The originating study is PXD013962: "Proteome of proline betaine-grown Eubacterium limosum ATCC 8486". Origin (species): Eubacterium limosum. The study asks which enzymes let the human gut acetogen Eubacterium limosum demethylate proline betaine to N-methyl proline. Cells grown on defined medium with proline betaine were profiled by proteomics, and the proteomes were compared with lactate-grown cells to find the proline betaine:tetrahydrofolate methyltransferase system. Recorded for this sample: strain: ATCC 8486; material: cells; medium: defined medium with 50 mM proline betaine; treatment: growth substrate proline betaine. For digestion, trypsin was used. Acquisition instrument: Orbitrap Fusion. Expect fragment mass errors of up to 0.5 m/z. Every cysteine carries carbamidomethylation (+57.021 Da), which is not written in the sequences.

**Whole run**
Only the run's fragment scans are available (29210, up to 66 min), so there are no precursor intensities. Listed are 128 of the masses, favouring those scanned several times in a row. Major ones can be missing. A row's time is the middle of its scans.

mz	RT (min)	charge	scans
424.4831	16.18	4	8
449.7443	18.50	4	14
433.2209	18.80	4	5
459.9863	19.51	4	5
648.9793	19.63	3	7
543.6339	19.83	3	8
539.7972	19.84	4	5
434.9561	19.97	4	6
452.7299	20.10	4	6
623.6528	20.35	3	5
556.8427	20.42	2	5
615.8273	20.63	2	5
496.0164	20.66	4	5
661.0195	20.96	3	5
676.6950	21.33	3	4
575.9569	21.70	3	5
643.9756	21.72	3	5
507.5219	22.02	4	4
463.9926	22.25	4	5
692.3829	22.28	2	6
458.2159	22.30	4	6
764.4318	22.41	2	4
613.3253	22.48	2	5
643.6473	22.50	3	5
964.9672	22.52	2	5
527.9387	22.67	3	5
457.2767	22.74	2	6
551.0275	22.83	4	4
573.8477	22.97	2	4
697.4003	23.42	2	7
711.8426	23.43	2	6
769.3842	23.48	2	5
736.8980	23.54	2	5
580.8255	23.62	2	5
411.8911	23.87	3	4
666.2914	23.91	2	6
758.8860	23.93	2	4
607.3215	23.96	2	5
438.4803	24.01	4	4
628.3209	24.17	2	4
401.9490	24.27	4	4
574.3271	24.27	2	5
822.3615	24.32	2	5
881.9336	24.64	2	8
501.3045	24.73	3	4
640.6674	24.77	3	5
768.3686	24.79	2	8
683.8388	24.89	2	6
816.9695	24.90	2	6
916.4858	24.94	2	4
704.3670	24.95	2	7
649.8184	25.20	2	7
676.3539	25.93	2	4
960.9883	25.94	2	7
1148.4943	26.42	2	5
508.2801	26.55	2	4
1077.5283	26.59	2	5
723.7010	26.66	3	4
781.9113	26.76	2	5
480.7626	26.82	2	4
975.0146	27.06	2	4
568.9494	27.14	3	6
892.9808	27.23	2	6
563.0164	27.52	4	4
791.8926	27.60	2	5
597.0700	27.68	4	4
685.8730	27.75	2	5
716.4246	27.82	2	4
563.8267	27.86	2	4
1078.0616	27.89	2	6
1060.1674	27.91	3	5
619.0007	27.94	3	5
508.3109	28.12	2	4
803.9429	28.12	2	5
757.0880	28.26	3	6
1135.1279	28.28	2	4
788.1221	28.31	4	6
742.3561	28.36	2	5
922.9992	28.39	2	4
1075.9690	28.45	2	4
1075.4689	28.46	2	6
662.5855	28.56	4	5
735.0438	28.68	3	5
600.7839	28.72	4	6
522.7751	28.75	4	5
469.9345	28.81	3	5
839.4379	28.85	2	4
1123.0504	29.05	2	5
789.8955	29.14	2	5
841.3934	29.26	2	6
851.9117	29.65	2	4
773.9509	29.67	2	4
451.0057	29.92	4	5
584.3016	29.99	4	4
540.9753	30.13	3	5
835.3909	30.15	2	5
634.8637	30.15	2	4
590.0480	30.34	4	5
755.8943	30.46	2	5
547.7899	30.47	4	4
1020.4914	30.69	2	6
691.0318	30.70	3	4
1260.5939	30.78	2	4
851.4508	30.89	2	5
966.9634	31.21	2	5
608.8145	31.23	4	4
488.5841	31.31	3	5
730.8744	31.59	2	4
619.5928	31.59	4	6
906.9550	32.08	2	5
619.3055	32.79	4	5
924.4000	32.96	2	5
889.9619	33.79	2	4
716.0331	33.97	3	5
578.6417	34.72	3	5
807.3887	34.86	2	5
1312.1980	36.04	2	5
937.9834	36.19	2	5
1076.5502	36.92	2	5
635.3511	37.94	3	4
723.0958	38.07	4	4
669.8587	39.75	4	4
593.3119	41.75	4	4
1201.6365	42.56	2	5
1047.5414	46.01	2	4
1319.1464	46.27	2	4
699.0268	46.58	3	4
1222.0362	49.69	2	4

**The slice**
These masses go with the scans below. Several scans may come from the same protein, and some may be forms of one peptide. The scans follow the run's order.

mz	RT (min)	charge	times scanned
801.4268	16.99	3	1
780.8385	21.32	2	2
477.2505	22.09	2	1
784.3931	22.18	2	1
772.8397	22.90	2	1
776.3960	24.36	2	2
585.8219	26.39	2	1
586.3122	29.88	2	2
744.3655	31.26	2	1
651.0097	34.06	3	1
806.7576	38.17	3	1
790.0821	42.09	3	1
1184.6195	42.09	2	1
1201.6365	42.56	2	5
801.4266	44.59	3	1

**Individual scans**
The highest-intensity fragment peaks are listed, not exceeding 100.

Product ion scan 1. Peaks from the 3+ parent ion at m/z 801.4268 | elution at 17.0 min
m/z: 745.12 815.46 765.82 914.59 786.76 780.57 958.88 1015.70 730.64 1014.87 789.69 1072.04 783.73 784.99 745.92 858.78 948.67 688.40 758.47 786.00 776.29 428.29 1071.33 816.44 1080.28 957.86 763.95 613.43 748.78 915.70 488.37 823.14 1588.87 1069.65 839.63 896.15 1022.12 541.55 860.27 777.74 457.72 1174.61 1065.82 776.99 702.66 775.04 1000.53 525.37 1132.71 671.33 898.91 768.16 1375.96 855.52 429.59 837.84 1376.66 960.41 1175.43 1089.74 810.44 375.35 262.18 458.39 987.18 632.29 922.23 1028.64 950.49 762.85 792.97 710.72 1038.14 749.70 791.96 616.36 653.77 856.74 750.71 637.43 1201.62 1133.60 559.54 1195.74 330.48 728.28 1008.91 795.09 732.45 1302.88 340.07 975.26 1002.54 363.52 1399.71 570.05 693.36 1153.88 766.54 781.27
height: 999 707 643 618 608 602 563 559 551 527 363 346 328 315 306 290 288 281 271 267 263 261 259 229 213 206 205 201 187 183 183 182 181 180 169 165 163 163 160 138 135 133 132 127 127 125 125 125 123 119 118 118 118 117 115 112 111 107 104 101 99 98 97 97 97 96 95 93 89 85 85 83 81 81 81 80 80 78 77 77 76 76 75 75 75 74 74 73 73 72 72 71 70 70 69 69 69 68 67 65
Best candidate: LLTEGVMGSMIDQIVGAQALIDK (very strong, 99%)
From: ABC transporter substrate-binding protein (B2M23_13675, A0AAC9QVZ9)
Interpreted peaks: y2 at 262.18, y3 at 375.35, y4 at 488.37, y5 at 559.54, b6 at 613.43, b13^2 at 688.40, b14^2 at 745.12, y7 at 758.47, y8 at 815.46, y8 iso1 at 816.44, b16^2 at 823.14, b17^2 at 858.78, y9 at 914.59, y9 iso1 at 915.70, b20^2 at 1014.87, y20^2 at 1038.14, b21^2 at 1071.33, b11 at 1132.71, b11 iso1 at 1133.60

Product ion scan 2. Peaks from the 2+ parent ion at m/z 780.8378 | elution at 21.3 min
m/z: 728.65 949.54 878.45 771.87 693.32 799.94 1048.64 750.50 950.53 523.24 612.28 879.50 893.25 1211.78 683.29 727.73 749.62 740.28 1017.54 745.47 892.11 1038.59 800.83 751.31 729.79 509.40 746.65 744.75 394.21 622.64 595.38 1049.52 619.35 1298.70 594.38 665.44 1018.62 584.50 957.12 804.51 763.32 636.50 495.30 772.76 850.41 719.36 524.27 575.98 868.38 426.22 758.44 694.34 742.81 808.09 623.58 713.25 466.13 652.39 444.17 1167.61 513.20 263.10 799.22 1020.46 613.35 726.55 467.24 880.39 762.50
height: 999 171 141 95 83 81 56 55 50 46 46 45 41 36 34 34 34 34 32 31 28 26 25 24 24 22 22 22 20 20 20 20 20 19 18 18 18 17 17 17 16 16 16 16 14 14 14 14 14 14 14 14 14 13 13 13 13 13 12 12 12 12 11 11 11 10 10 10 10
Best candidate: M[+15.9949]DSYVAGQGIECSK (very strong, 99%)
From: ABC transporter substrate-binding protein (B2M23_13675, A0AAC9QVZ9)
Interpreted peaks: y3 at 394.21, y4 at 523.24, y4 iso1 at 524.27, b5 at 612.28, b5 iso1 at 613.35, b6 at 683.29, y6 at 693.32, y6 iso1 at 694.34, b7 at 740.28, prec-H2O^2 at 771.87, y8 at 878.45, y8 iso1 at 879.50, y9 at 949.54, y9 iso1 at 950.53, b10 at 1038.59, y10 at 1048.64, y10 iso1 at 1049.52

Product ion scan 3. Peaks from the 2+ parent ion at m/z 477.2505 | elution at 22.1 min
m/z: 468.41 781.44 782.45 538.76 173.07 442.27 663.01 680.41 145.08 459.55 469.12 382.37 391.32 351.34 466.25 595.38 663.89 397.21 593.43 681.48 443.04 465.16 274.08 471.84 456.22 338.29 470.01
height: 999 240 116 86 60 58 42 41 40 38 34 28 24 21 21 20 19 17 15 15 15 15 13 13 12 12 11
Best candidate: TATSLEGFK (very strong, 98%)
From: ABC transporter substrate-binding protein (B2M23_13675, A0AAC9QVZ9)
Interpreted peaks: a2 at 145.08, b2 at 173.07, y3 at 351.34, y7-H2O^2 at 382.37, y7^2 at 391.32, prec-H2O^2 at 468.41, y6 at 680.41, y6 iso1 at 681.48, y7 at 781.44, y7 iso1 at 782.45

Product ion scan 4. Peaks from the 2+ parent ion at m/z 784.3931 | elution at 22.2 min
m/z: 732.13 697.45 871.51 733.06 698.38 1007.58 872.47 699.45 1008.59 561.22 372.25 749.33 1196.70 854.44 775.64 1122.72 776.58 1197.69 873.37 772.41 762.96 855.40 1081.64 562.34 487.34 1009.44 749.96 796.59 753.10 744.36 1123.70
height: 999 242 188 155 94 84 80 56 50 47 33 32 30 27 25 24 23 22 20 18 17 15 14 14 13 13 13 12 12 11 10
Best candidate: VAM[+15.9949]QDPNVPIDPQK (very strong, 99%)
From: ABC transporter substrate-binding protein (B2M23_13675, A0AAC9QVZ9)
Interpreted peaks: y3 at 372.25, y4 at 487.34, b5 at 561.22, b5 iso1 at 562.34, y6 at 697.45, y6 iso1 at 698.38, b7 at 772.41, prec-H2O^2 at 775.64, b8-NH3 at 854.44, b8-NH3 iso1 at 855.40, b8 at 871.51, b8 iso1 at 872.47, y9 at 1007.58, y9 iso1 at 1008.59, b10 at 1081.64, y10 at 1122.72, y10 iso1 at 1123.70, b11 at 1196.70, b11 iso1 at 1197.69

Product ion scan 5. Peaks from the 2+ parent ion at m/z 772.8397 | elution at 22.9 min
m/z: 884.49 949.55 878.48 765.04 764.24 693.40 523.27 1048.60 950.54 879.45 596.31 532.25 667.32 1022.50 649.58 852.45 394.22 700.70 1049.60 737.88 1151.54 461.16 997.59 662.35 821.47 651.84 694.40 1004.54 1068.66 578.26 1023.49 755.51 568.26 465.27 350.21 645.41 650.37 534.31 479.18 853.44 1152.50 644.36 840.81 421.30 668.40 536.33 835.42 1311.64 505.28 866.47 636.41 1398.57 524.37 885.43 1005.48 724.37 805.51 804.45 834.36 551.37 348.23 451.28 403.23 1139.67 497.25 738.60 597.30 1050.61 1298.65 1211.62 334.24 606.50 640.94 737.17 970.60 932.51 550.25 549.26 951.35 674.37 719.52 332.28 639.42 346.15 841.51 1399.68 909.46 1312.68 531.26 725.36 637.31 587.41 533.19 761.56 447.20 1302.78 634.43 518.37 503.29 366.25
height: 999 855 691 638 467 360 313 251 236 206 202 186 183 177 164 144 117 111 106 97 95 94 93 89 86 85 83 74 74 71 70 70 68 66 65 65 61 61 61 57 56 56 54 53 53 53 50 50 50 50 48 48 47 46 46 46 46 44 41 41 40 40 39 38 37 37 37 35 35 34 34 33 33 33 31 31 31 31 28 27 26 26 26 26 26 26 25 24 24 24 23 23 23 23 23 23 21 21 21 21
Compared with scan 2, the neutral mass is about 16.00 Da lighter. Shared peaks include that scan's y3, y4, y6, y8, y9 and y10. Moved by the same mass: that scan's b5 to 596.31, b6 to 667.32, b7 to 724.37, b10 to 1022.50.
Best candidate: MDSYVAGQGIECSK (very strong, 99%)
From: ABC transporter substrate-binding protein (B2M23_13675, A0AAC9QVZ9)
Interpreted peaks: b3 at 334.24, y3 at 394.22, b4-H2O at 479.18, b4 at 497.25, y4-H2O at 505.28, y4 at 523.27, y4 iso1 at 524.37, a5 at 568.26, b5-H2O at 578.26, b5 at 596.31, b5 iso1 at 597.30, y5 at 636.41, y5 iso1 at 637.31, a6 at 639.42, b6 at 667.32, b6 iso1 at 668.40, y6 at 693.40, y6 iso1 at 694.40, b7 at 724.37, b7 iso1 at 725.36, prec-H2O^2 at 764.24, y7-NH3 at 804.45, y7 at 821.47, b8-H2O at 834.36, b8-NH3 at 835.42, b8 at 852.45, b8 iso1 at 853.44, y8 at 878.48, y8 iso1 at 879.45, b9 at 909.46, y9-NH3 at 932.51, y9 at 949.55, y9 iso1 at 950.54, b10-H2O at 1004.54, b10 at 1022.50, b10 iso1 at 1023.49, y10 at 1048.60, y10 iso1 at 1049.60, b11 at 1151.54, b11 iso1 at 1152.50, y11 at 1211.62, y12 at 1298.65, b12 at 1311.64, b12 iso1 at 1312.68, b13 at 1398.57, b13 iso1 at 1399.68

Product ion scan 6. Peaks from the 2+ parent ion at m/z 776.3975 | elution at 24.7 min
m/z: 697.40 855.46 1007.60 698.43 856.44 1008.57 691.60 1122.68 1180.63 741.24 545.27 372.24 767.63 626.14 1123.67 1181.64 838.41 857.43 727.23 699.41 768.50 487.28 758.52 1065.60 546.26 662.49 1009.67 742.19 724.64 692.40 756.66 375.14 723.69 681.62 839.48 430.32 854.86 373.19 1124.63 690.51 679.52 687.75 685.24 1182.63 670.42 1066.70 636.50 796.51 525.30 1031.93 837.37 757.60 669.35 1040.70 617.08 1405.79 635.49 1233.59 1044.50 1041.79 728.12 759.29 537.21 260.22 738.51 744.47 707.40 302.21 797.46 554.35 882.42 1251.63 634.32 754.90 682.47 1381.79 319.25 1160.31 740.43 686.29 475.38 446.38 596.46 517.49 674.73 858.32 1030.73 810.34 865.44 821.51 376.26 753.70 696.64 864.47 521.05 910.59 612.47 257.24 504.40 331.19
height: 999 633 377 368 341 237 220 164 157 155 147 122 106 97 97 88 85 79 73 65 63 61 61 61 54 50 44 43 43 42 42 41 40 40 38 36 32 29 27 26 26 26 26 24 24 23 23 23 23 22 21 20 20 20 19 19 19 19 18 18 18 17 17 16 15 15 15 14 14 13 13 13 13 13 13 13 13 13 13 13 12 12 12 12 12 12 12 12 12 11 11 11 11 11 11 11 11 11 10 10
Compared with scan 4, this peptide measures about 15.99 Da lighter. Shared peaks include scan 4's y3, y4, y6, y9 and y10. Moved by the same mass: that scan's b5 to 545.27, b8 to 855.46, b10 to 1065.60, b11 to 1180.63.
Best candidate: VAMQDPNVPIDPQK (very strong, 99%)
From: ABC transporter substrate-binding protein (B2M23_13675, A0AAC9QVZ9)
Interpreted peaks: y3 at 372.24, y3 iso1 at 373.19, b4 at 430.32, y4 at 487.28, b5 at 545.27, b5 iso1 at 546.26, y11^2 at 626.14, y6-H2O at 679.52, y12^2 at 691.60, y6 at 697.40, y6 iso1 at 698.43, prec-H2O^2 at 767.63, y7 at 796.51, y7 iso1 at 797.46, b8-H2O at 837.37, b8-NH3 at 838.41, b8-NH3 iso1 at 839.48, b8 at 855.46, b8 iso1 at 856.44, y9 at 1007.60, y9 iso1 at 1008.57, b10 at 1065.60, b10 iso1 at 1066.70, y10 at 1122.68, y10 iso1 at 1123.67, b11 at 1180.63, b11 iso1 at 1181.64

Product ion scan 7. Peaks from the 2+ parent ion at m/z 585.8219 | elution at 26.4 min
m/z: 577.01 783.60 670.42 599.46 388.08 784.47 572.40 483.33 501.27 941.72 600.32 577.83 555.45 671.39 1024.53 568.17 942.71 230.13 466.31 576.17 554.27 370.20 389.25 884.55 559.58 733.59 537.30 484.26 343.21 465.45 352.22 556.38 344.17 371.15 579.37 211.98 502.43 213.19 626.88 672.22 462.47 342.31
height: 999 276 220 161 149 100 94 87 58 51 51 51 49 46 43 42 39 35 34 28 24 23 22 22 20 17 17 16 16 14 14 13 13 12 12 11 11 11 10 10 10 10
Best candidate: NDGTLAPELIK (very strong, 99%)
From: ABC transporter substrate-binding protein (B2M23_13675, A0AAC9QVZ9)
Interpreted peaks: b2 at 230.13, b4-H2O at 370.20, b4 at 388.08, b4 iso1 at 389.25, b5-H2O at 483.33, b5 at 501.27, b6-H2O at 554.27, b6 at 572.40, prec-H2O^2 at 577.01, y5 at 599.46, y5 iso1 at 600.32, y6 at 670.42, y6 iso1 at 671.39, y7 at 783.60, y7 iso1 at 784.47, y8 at 884.55, y9 at 941.72, y9 iso1 at 942.71, b10 at 1024.53

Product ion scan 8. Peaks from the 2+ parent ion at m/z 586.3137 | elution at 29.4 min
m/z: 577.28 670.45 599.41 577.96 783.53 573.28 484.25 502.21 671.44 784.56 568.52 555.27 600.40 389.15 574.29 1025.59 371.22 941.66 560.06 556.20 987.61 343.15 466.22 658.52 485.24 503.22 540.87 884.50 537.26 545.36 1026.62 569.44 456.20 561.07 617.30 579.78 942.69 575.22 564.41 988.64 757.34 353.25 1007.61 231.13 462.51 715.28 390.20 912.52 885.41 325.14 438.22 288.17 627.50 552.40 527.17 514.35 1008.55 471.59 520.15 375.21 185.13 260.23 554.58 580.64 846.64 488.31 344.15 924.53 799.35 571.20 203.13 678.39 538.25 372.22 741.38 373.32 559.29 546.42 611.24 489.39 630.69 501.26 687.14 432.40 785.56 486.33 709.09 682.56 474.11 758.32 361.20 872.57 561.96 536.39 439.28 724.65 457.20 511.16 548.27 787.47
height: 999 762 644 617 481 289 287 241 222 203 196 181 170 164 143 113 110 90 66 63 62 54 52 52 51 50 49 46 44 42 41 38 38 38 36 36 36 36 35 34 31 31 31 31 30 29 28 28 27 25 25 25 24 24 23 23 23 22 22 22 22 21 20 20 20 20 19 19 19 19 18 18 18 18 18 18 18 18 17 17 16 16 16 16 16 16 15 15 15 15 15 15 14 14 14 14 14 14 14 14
Relative to scan 7, the neutral mass is about 0.98 Da heavier. Shared peaks include scan 7's y5, y6, y7 and y9.
Best candidate: N[+0.9840]DGTLAPELIK (very strong, 98%)
From: ABC transporter substrate-binding protein (B2M23_13675, A0AAC9QVZ9)
Interpreted peaks: b2 at 231.13, y2 at 260.23, b3 at 288.17, b4-H2O at 371.22, b4 at 389.15, b4 iso1 at 390.20, b5-H2O at 484.25, b5 at 502.21, b5 iso1 at 503.22, b6-H2O at 555.27, b6 at 573.28, b6 iso1 at 574.29, prec-H2O^2 at 577.28, y5 at 599.41, y5 iso1 at 600.40, y6 at 670.45, y6 iso1 at 671.44, y7 at 783.53, y7 iso1 at 784.56, b9 at 912.52, y9 at 941.66, y9 iso1 at 942.69, b10-H2O at 1007.61, b10 at 1025.59, b10 iso1 at 1026.62

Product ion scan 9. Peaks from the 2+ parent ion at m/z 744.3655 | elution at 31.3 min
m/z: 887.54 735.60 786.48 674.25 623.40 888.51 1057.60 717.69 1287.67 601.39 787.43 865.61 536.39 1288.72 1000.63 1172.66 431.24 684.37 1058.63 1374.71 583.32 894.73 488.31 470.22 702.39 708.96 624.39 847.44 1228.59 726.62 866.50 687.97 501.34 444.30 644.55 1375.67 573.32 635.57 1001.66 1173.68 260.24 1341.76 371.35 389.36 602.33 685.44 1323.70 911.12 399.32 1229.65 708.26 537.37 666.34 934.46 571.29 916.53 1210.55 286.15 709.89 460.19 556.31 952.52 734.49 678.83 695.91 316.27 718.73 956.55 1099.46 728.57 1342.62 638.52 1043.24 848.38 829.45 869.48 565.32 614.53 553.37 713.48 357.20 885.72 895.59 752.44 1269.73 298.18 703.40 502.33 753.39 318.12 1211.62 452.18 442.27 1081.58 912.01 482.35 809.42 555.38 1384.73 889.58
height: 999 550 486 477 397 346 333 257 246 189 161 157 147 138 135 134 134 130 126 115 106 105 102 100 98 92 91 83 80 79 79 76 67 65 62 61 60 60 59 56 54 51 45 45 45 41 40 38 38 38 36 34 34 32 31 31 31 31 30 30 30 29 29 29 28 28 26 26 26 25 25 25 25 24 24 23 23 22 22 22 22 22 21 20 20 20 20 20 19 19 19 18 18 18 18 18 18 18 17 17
Best candidate: ISDDGLTYSFELK (very strong, 99%)
From: ABC transporter substrate-binding protein (B2M23_13675, A0AAC9QVZ9)
Interpreted peaks: y2 at 260.24, b3-H2O at 298.18, b3 at 316.27, y3-H2O at 371.35, y3 at 389.36, b4 at 431.24, y7^2 at 444.30, a5 at 460.19, b5-H2O at 470.22, b5 at 488.31, y4 at 536.39, y4 iso1 at 537.37, a6 at 573.32, b6-H2O at 583.32, b6 at 601.39, b6 iso1 at 602.33, y5 at 623.40, y5 iso1 at 624.39, b7-H2O at 684.37, b7-H2O iso1 at 685.44, y12^2 at 687.97, b7 at 702.39, b7 iso1 at 703.40, prec-H2O^2 at 735.60, y6 at 786.48, y6 iso1 at 787.43, b8-H2O at 847.44, b8-H2O iso1 at 848.38, b8 at 865.61, b8 iso1 at 866.50, y7-H2O at 869.48, y7 at 887.54, y7 iso1 at 888.51, b9-H2O at 934.46, b9 at 952.52, y8 at 1000.63, y8 iso1 at 1001.66, y9 at 1057.60, y9 iso1 at 1058.63, b10-H2O at 1081.58, y10 at 1172.66, y10 iso1 at 1173.68, b11-H2O at 1210.55, b11 at 1228.59, b11 iso1 at 1229.65, y11-H2O at 1269.73, y11 at 1287.67, y11 iso1 at 1288.72, b12-H2O at 1323.70, b12 at 1341.76, b12 iso1 at 1342.62, y12 at 1374.71, y12 iso1 at 1375.67

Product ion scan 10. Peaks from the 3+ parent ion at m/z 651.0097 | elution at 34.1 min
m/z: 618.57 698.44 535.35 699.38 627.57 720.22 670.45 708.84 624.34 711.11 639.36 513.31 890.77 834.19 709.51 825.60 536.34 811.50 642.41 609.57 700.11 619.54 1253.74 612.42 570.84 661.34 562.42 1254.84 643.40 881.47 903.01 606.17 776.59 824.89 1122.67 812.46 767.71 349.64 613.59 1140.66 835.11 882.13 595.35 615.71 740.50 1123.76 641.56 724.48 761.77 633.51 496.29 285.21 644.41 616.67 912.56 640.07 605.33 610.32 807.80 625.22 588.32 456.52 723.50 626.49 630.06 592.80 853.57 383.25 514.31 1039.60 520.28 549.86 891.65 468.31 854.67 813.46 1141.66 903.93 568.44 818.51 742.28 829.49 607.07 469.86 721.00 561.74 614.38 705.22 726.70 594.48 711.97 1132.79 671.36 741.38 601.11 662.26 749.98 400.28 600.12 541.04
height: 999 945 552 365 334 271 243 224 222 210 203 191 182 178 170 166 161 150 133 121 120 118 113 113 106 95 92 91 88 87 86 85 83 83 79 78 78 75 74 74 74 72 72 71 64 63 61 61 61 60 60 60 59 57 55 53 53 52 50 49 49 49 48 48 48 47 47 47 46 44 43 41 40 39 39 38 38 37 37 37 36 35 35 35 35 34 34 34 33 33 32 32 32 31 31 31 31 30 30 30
Best candidate: GNIDIVQLDATLYPQYK (very strong, 99%)
From: ABC transporter substrate-binding protein (B2M23_13675, A0AAC9QVZ9)
Interpreted peaks: b3 at 285.21, b4-NH3 at 383.25, b4 at 400.28, b5-NH3 at 496.29, b5 at 513.31, b5 iso1 at 514.31, y4 at 535.35, y4 iso1 at 536.34, y9^2 at 549.86, b11^2 at 570.84, b6-NH3 at 595.35, b6 at 612.42, b12-H2O^2 at 618.57, b12^2 at 627.57, y11^2 at 670.45, y5 at 698.44, y5 iso1 at 699.38, b13-H2O^2 at 700.11, b13^2 at 708.84, y12-H2O^2 at 711.11, y12^2 at 720.22, b7 at 740.50, b7 iso1 at 741.38, y13^2 at 776.59, y6 at 811.50, y14^2 at 834.19, b8 at 853.57, y15^2 at 890.77, b16^2 at 903.01, y7 at 912.56, b10 at 1039.60, b11-H2O at 1122.67, b11-H2O iso1 at 1123.76, b11 at 1140.66, b11 iso1 at 1141.66, b12 at 1253.74, b12 iso1 at 1254.84

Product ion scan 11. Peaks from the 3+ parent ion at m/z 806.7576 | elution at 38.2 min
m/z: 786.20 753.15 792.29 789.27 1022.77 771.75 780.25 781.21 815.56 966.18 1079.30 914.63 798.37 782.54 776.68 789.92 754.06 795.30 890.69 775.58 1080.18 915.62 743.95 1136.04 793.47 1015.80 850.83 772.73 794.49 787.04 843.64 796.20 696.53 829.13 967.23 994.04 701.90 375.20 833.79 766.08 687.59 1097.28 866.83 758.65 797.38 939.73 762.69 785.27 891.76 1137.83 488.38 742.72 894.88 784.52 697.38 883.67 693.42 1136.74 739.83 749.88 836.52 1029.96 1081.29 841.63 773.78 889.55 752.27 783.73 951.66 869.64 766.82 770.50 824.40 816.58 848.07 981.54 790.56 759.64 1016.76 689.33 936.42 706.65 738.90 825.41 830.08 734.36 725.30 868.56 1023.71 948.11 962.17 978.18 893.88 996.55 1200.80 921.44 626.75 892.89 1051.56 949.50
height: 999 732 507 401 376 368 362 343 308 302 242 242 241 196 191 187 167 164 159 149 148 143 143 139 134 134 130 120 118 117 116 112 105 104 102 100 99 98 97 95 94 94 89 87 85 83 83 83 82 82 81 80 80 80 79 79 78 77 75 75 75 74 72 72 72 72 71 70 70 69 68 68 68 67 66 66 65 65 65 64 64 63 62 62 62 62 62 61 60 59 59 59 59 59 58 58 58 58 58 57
Relative to scan 1, the neutral mass is about 15.99 Da heavier. Recurring here: scan 1's y3, y4, y7, y8 and y9. Moved by the same mass, divided by the ion's charge: that scan's b13^2 to 696.53, b14^2 to 753.15, b17^2 to 866.83, b20^2 to 1022.77, b21^2 to 1079.30.
Best candidate: LLTEGVMGSM[+15.9949]IDQIVGAQALIDK (moderate, 70%); or LLTEGVM[+15.9949]GSMIDQIVGAQALIDK (very weak, 20%)
From: ABC transporter substrate-binding protein (B2M23_13675, A0AAC9QVZ9)
Interpreted peaks (first sequence): y3 at 375.20, y4 at 488.38, y6 or b13-H2O^2 at 687.59, b13^2 at 696.53, b14-H2O^2 at 743.95, b14^2 at 753.15, y7 at 758.65, y14^2 at 766.08, y8 at 815.56, y8 iso1 at 816.58, b17^2 at 866.83, y9 at 914.63, y9 iso1 at 915.62, b19^2 at 966.18, y19^2 at 981.54, b20^2 at 1022.77, b21^2 at 1079.30

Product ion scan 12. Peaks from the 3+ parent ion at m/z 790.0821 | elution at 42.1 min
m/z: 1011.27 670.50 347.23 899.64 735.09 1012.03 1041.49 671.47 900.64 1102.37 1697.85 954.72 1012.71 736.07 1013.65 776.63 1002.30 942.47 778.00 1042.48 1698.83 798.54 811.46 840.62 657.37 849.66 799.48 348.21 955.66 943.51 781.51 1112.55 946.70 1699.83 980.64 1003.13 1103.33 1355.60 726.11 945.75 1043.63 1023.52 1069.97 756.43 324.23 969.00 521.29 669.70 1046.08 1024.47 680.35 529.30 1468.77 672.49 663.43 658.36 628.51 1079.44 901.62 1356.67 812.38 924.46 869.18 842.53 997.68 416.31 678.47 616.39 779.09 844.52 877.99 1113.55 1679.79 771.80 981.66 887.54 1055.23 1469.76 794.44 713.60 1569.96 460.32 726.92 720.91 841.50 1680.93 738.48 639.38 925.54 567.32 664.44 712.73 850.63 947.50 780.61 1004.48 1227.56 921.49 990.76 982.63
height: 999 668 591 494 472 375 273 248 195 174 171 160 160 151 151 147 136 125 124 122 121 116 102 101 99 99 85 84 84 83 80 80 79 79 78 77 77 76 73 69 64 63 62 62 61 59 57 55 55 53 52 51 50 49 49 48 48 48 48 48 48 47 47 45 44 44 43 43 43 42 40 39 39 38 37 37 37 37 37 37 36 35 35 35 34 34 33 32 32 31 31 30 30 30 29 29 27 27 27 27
Best candidate: QTSSYLMMVADQITQPLISLK selected as M+1 (very strong, 99%)
From: ABC transporter substrate-binding protein (B2M23_13675, A0AAC9QVZ9)
Interpreted peaks: y3 at 347.23, y4 at 460.32, b5 at 567.32, y11^2 at 628.51, y6 at 670.50, y6 iso1 at 671.47, b12^2 at 678.47, b6 at 680.35, y13^2 at 713.60, b13^2 at 735.09, b14-H2O^2 at 776.63, y7-H2O at 780.61, y7-NH3 at 781.51, b7-NH3 at 794.44, y7 at 798.54, b7 at 811.46, b7 iso1 at 812.38, b15-H2O^2 at 840.62, y15^2 at 844.52, b15^2 at 849.66, y8 at 899.64, y8 iso1 at 900.64, b8-H2O at 924.46, b8-H2O iso1 at 925.54, b8 at 942.47, b8 iso1 at 943.51, b17^2 at 954.72, b18-H2O^2 at 1002.30, b18^2 at 1011.27, y9 at 1012.71, b9-H2O at 1023.52, b9 at 1041.49, b9 iso1 at 1042.48, b20-H2O^2 at 1102.37, b10 at 1112.55, b10 iso1 at 1113.55, b11 at 1227.56, b12 at 1355.60, b12 iso1 at 1356.67, b13 at 1468.77, b13 iso1 at 1469.76, b15-H2O at 1679.79, b15-H2O iso1 at 1680.93, b15 at 1697.85, b15 iso1 at 1698.83

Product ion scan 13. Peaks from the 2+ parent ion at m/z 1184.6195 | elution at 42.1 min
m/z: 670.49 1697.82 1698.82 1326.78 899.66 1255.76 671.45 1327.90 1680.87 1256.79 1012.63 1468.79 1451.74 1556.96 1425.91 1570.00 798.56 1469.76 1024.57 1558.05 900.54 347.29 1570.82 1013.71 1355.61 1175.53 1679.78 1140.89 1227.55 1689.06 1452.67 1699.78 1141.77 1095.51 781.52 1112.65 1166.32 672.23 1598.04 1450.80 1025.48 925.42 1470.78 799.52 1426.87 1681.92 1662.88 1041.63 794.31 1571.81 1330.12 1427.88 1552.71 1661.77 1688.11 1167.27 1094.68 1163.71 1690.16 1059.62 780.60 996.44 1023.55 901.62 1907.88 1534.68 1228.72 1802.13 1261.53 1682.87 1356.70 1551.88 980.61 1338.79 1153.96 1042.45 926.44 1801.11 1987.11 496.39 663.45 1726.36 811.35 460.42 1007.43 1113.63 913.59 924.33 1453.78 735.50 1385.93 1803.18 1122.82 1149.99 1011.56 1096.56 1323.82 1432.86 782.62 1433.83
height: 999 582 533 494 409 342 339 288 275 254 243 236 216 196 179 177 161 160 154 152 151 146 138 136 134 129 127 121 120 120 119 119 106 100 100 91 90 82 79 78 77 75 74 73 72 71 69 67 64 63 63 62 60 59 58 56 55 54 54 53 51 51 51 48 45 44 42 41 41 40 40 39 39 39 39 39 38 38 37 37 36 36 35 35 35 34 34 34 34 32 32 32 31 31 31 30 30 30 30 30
Best candidate: QTSSYLMMVADQITQPLISLK selected as M+1 (very strong, 99%)
From: ABC transporter substrate-binding protein (B2M23_13675, A0AAC9QVZ9)
Interpreted peaks: y3 at 347.29, y4 at 460.42, b6-NH3 at 663.45, y6 at 670.49, y6 iso1 at 671.45, y7-H2O at 780.60, y7-NH3 at 781.52, y7-NH3 iso1 at 782.62, b7-NH3 at 794.31, y7 at 798.56, y7 iso1 at 799.52, b7 at 811.35, y8 at 899.66, y8 iso1 at 900.54, b8-NH3 at 925.42, b8-NH3 iso1 at 926.44, y9 at 1012.63, y9 iso1 at 1013.71, b9-H2O at 1023.55, b9-NH3 at 1024.57, b9-NH3 iso1 at 1025.48, b9 at 1041.63, b9 iso1 at 1042.45, b10-H2O at 1094.68, b10-NH3 at 1095.51, b10-NH3 iso1 at 1096.56, b10 at 1112.65, b10 iso1 at 1113.63, y10-H2O at 1122.82, y10 at 1140.89, y10 iso1 at 1141.77, b11 at 1227.55, b11 iso1 at 1228.72, y11 at 1255.76, y11 iso1 at 1256.79, y12 at 1326.78, y12 iso1 at 1327.90, b12 at 1355.61, b12 iso1 at 1356.70, y13 at 1425.91, y13 iso1 at 1426.87, b13-H2O at 1450.80, b13-NH3 at 1451.74, b13-NH3 iso1 at 1452.67, b13 at 1468.79, b13 iso1 at 1469.76, b14-H2O at 1551.88, b14-NH3 at 1552.71, y14 at 1556.96, y14 iso1 at 1558.05, b15-H2O at 1679.78, b15-NH3 at 1680.87, b15-NH3 iso1 at 1681.92, y15 at 1688.11, b15 at 1697.82, b15 iso1 at 1698.82, y16 at 1801.11, y16 iso1 at 1802.13, b17 at 1907.88

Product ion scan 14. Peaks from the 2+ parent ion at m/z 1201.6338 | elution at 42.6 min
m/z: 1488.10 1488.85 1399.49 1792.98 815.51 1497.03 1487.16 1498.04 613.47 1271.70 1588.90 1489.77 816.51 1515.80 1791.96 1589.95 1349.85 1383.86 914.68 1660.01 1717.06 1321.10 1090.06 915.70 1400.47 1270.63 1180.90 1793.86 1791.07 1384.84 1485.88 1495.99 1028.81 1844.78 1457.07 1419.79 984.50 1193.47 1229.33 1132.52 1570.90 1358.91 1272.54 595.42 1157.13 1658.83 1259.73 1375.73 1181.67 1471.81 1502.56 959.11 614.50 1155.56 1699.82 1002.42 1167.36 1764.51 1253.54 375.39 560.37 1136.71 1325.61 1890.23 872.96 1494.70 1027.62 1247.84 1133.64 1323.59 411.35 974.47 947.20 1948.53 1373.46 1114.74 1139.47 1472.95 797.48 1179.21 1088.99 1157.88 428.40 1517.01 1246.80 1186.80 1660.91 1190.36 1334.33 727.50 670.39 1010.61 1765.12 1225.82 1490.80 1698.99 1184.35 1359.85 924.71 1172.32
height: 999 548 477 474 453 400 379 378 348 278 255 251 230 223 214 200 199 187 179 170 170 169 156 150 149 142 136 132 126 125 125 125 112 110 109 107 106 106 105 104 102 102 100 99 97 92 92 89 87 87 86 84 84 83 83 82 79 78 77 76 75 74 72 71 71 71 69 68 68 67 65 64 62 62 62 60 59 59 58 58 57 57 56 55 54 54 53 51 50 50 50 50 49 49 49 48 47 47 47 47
Same neutral mass as scan 1, in a different charge state, but 26 min later. Recurring here: that scan's b6, b11, y3, y8 and y9.
Best candidate: LLTEGVMGSMIDQIVGAQALIDK (strong, 90%)
From: ABC transporter substrate-binding protein (B2M23_13675, A0AAC9QVZ9)
Interpreted peaks: y3 at 375.39, b6-H2O at 595.42, b6 at 613.47, b6 iso1 at 614.50, y6-NH3 at 670.39, b7-NH3 at 727.50, y8-H2O at 797.48, y8 at 815.51, y8 iso1 at 816.51, y9 at 914.68, y10-NH3 at 1010.61, y10 at 1027.62, b11-H2O at 1114.74, b11 at 1132.52, b11 iso1 at 1133.64, b12 at 1247.84, b13 at 1375.73, y13 at 1383.86, y13 iso1 at 1384.84, b14-NH3 at 1471.81, b14-NH3 iso1 at 1472.95, b15-NH3 at 1570.90, y16 at 1658.83, b17-NH3 at 1698.99

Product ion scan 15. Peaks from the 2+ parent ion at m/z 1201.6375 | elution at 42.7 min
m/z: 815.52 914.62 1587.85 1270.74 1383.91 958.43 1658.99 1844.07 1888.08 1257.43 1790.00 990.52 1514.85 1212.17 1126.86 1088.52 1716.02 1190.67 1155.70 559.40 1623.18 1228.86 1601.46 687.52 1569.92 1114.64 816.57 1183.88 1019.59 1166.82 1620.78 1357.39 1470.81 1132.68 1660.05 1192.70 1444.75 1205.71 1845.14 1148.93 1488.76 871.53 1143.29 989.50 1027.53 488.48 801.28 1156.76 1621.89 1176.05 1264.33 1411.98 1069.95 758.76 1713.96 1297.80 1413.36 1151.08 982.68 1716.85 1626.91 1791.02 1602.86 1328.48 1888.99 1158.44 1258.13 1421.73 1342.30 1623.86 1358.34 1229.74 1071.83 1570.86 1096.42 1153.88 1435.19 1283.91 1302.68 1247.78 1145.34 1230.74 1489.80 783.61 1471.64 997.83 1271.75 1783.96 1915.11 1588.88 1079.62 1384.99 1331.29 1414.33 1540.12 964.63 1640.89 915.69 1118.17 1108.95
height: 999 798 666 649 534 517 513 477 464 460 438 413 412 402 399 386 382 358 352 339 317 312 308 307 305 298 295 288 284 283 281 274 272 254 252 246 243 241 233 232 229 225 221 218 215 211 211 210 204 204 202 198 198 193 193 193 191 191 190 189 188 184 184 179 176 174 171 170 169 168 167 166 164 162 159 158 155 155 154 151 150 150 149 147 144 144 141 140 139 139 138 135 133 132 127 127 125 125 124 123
The same neutral mass as scan 1, at another charge, but 26 min later. Recurring here: scan 1's b11, y4, y5, y8 and y9.
Best candidate: LLTEGVMGSMIDQIVGAQALIDK (very strong, 99%)
From: ABC transporter substrate-binding protein (B2M23_13675, A0AAC9QVZ9)
Interpreted peaks: y4 at 488.48, y5 at 559.40, y6 at 687.52, y8 at 815.52, y8 iso1 at 816.57, y9 at 914.62, y9 iso1 at 915.69, b10 at 1019.59, y10 at 1027.53, y21^2 at 1088.52, b11-H2O at 1114.64, b11 at 1132.68, y22^2 at 1145.34, y11 at 1155.70, y11 iso1 at 1156.76, prec-H2O^2 at 1192.70, b12 at 1247.78, y12 at 1270.74, y12 iso1 at 1271.75, y13 at 1383.91, y13 iso1 at 1384.99, b14-H2O at 1470.81, b14-H2O iso1 at 1471.64, b14 at 1488.76, b14 iso1 at 1489.80, y14 at 1514.85, b15 at 1587.85, b15 iso1 at 1588.88, b16-H2O at 1626.91, y16-H2O at 1640.89, y16 at 1658.99, y16 iso1 at 1660.05, b17 at 1716.02, b17 iso1 at 1716.85, y17 at 1790.00, y17 iso1 at 1791.02, b18 at 1844.07, b18 iso1 at 1845.14, b19 at 1915.11

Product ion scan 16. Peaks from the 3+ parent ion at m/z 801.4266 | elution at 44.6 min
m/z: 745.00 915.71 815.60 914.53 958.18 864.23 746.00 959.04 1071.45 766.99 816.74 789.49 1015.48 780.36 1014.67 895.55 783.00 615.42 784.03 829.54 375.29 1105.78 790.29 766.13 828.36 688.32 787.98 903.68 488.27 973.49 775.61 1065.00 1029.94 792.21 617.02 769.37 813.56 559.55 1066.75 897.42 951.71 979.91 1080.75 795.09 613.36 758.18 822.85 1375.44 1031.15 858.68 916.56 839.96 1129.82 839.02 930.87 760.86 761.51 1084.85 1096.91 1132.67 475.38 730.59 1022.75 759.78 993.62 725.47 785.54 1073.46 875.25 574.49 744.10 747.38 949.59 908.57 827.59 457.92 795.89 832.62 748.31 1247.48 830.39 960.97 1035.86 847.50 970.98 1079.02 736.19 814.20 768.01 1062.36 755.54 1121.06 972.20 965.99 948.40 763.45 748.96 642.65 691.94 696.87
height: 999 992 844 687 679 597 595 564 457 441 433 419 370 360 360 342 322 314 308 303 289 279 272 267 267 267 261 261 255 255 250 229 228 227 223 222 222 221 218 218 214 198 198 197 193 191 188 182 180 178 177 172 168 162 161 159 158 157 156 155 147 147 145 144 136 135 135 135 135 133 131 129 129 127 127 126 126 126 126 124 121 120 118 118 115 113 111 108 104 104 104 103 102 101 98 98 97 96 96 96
Same precursor as scan 1, but 28 min later. Shared peaks include that scan's b17^2, b20^2, b21^2, y3, y4, y5, y8 and y9.
Best candidate: LLTEGVMGSMIDQIVGAQALIDK (very strong, 99%)
From: ABC transporter substrate-binding protein (B2M23_13675, A0AAC9QVZ9)
Interpreted peaks: y3 at 375.29, y4 at 488.27, y5 at 559.55, b6 at 613.36, b12-H2O^2 at 615.42, b13^2 at 688.32, b14^2 at 745.00, y14^2 at 758.18, y8 at 815.60, y8 iso1 at 816.74, b17^2 at 858.68, y17^2 at 895.55, y9 at 914.53, b19^2 at 958.18, y19^2 at 973.49, b20^2 at 1014.67, b21^2 at 1071.45, b11 at 1132.67

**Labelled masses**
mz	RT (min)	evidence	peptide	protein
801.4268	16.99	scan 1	LLTEGVMGSMIDQIVGAQALIDK	ABC transporter substrate-binding protein (A0AAC9QVZ9)
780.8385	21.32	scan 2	M[+15.9949]DSYVAGQGIECSK	ABC transporter substrate-binding protein (A0AAC9QVZ9)
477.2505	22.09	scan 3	TATSLEGFK	ABC transporter substrate-binding protein (A0AAC9QVZ9)
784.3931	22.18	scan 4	VAM[+15.9949]QDPNVPIDPQK	ABC transporter substrate-binding protein (A0AAC9QVZ9)
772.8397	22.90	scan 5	MDSYVAGQGIECSK	ABC transporter substrate-binding protein (A0AAC9QVZ9)
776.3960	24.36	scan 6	VAMQDPNVPIDPQK	ABC transporter substrate-binding protein (A0AAC9QVZ9)
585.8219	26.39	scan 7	NDGTLAPELIK	ABC transporter substrate-binding protein (A0AAC9QVZ9)
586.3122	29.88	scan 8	N[+0.9840]DGTLAPELIK	ABC transporter substrate-binding protein (A0AAC9QVZ9)
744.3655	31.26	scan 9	ISDDGLTYSFELK	ABC transporter substrate-binding protein (A0AAC9QVZ9)
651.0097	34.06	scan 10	GNIDIVQLDATLYPQYK	ABC transporter substrate-binding protein (A0AAC9QVZ9)
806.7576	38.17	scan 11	LLTEGVMGSM[+15.9949]IDQIVGAQALIDK (site uncertain)	ABC transporter substrate-binding protein (A0AAC9QVZ9)
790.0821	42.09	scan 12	QTSSYLMMVADQITQPLISLK selected as M+1	ABC transporter substrate-binding protein (A0AAC9QVZ9)
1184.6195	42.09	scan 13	QTSSYLMMVADQITQPLISLK selected as M+1	ABC transporter substrate-binding protein (A0AAC9QVZ9)
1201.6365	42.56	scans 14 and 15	LLTEGVMGSMIDQIVGAQALIDK	ABC transporter substrate-binding protein (A0AAC9QVZ9)
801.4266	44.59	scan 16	LLTEGVMGSMIDQIVGAQALIDK	ABC transporter substrate-binding protein (A0AAC9QVZ9)

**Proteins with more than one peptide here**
- Scans 1, 2, 3, 4, 5, 6, 7, 8, 9, 10, 11, 12, 13, 14, 15 and 16: 8 peptides of ABC transporter substrate-binding protein (B2M23_13675, A0AAC9QVZ9). These scans cover residues 41-86, 91-103, 126-157, 212-225 and 257-273 of its 526 residues.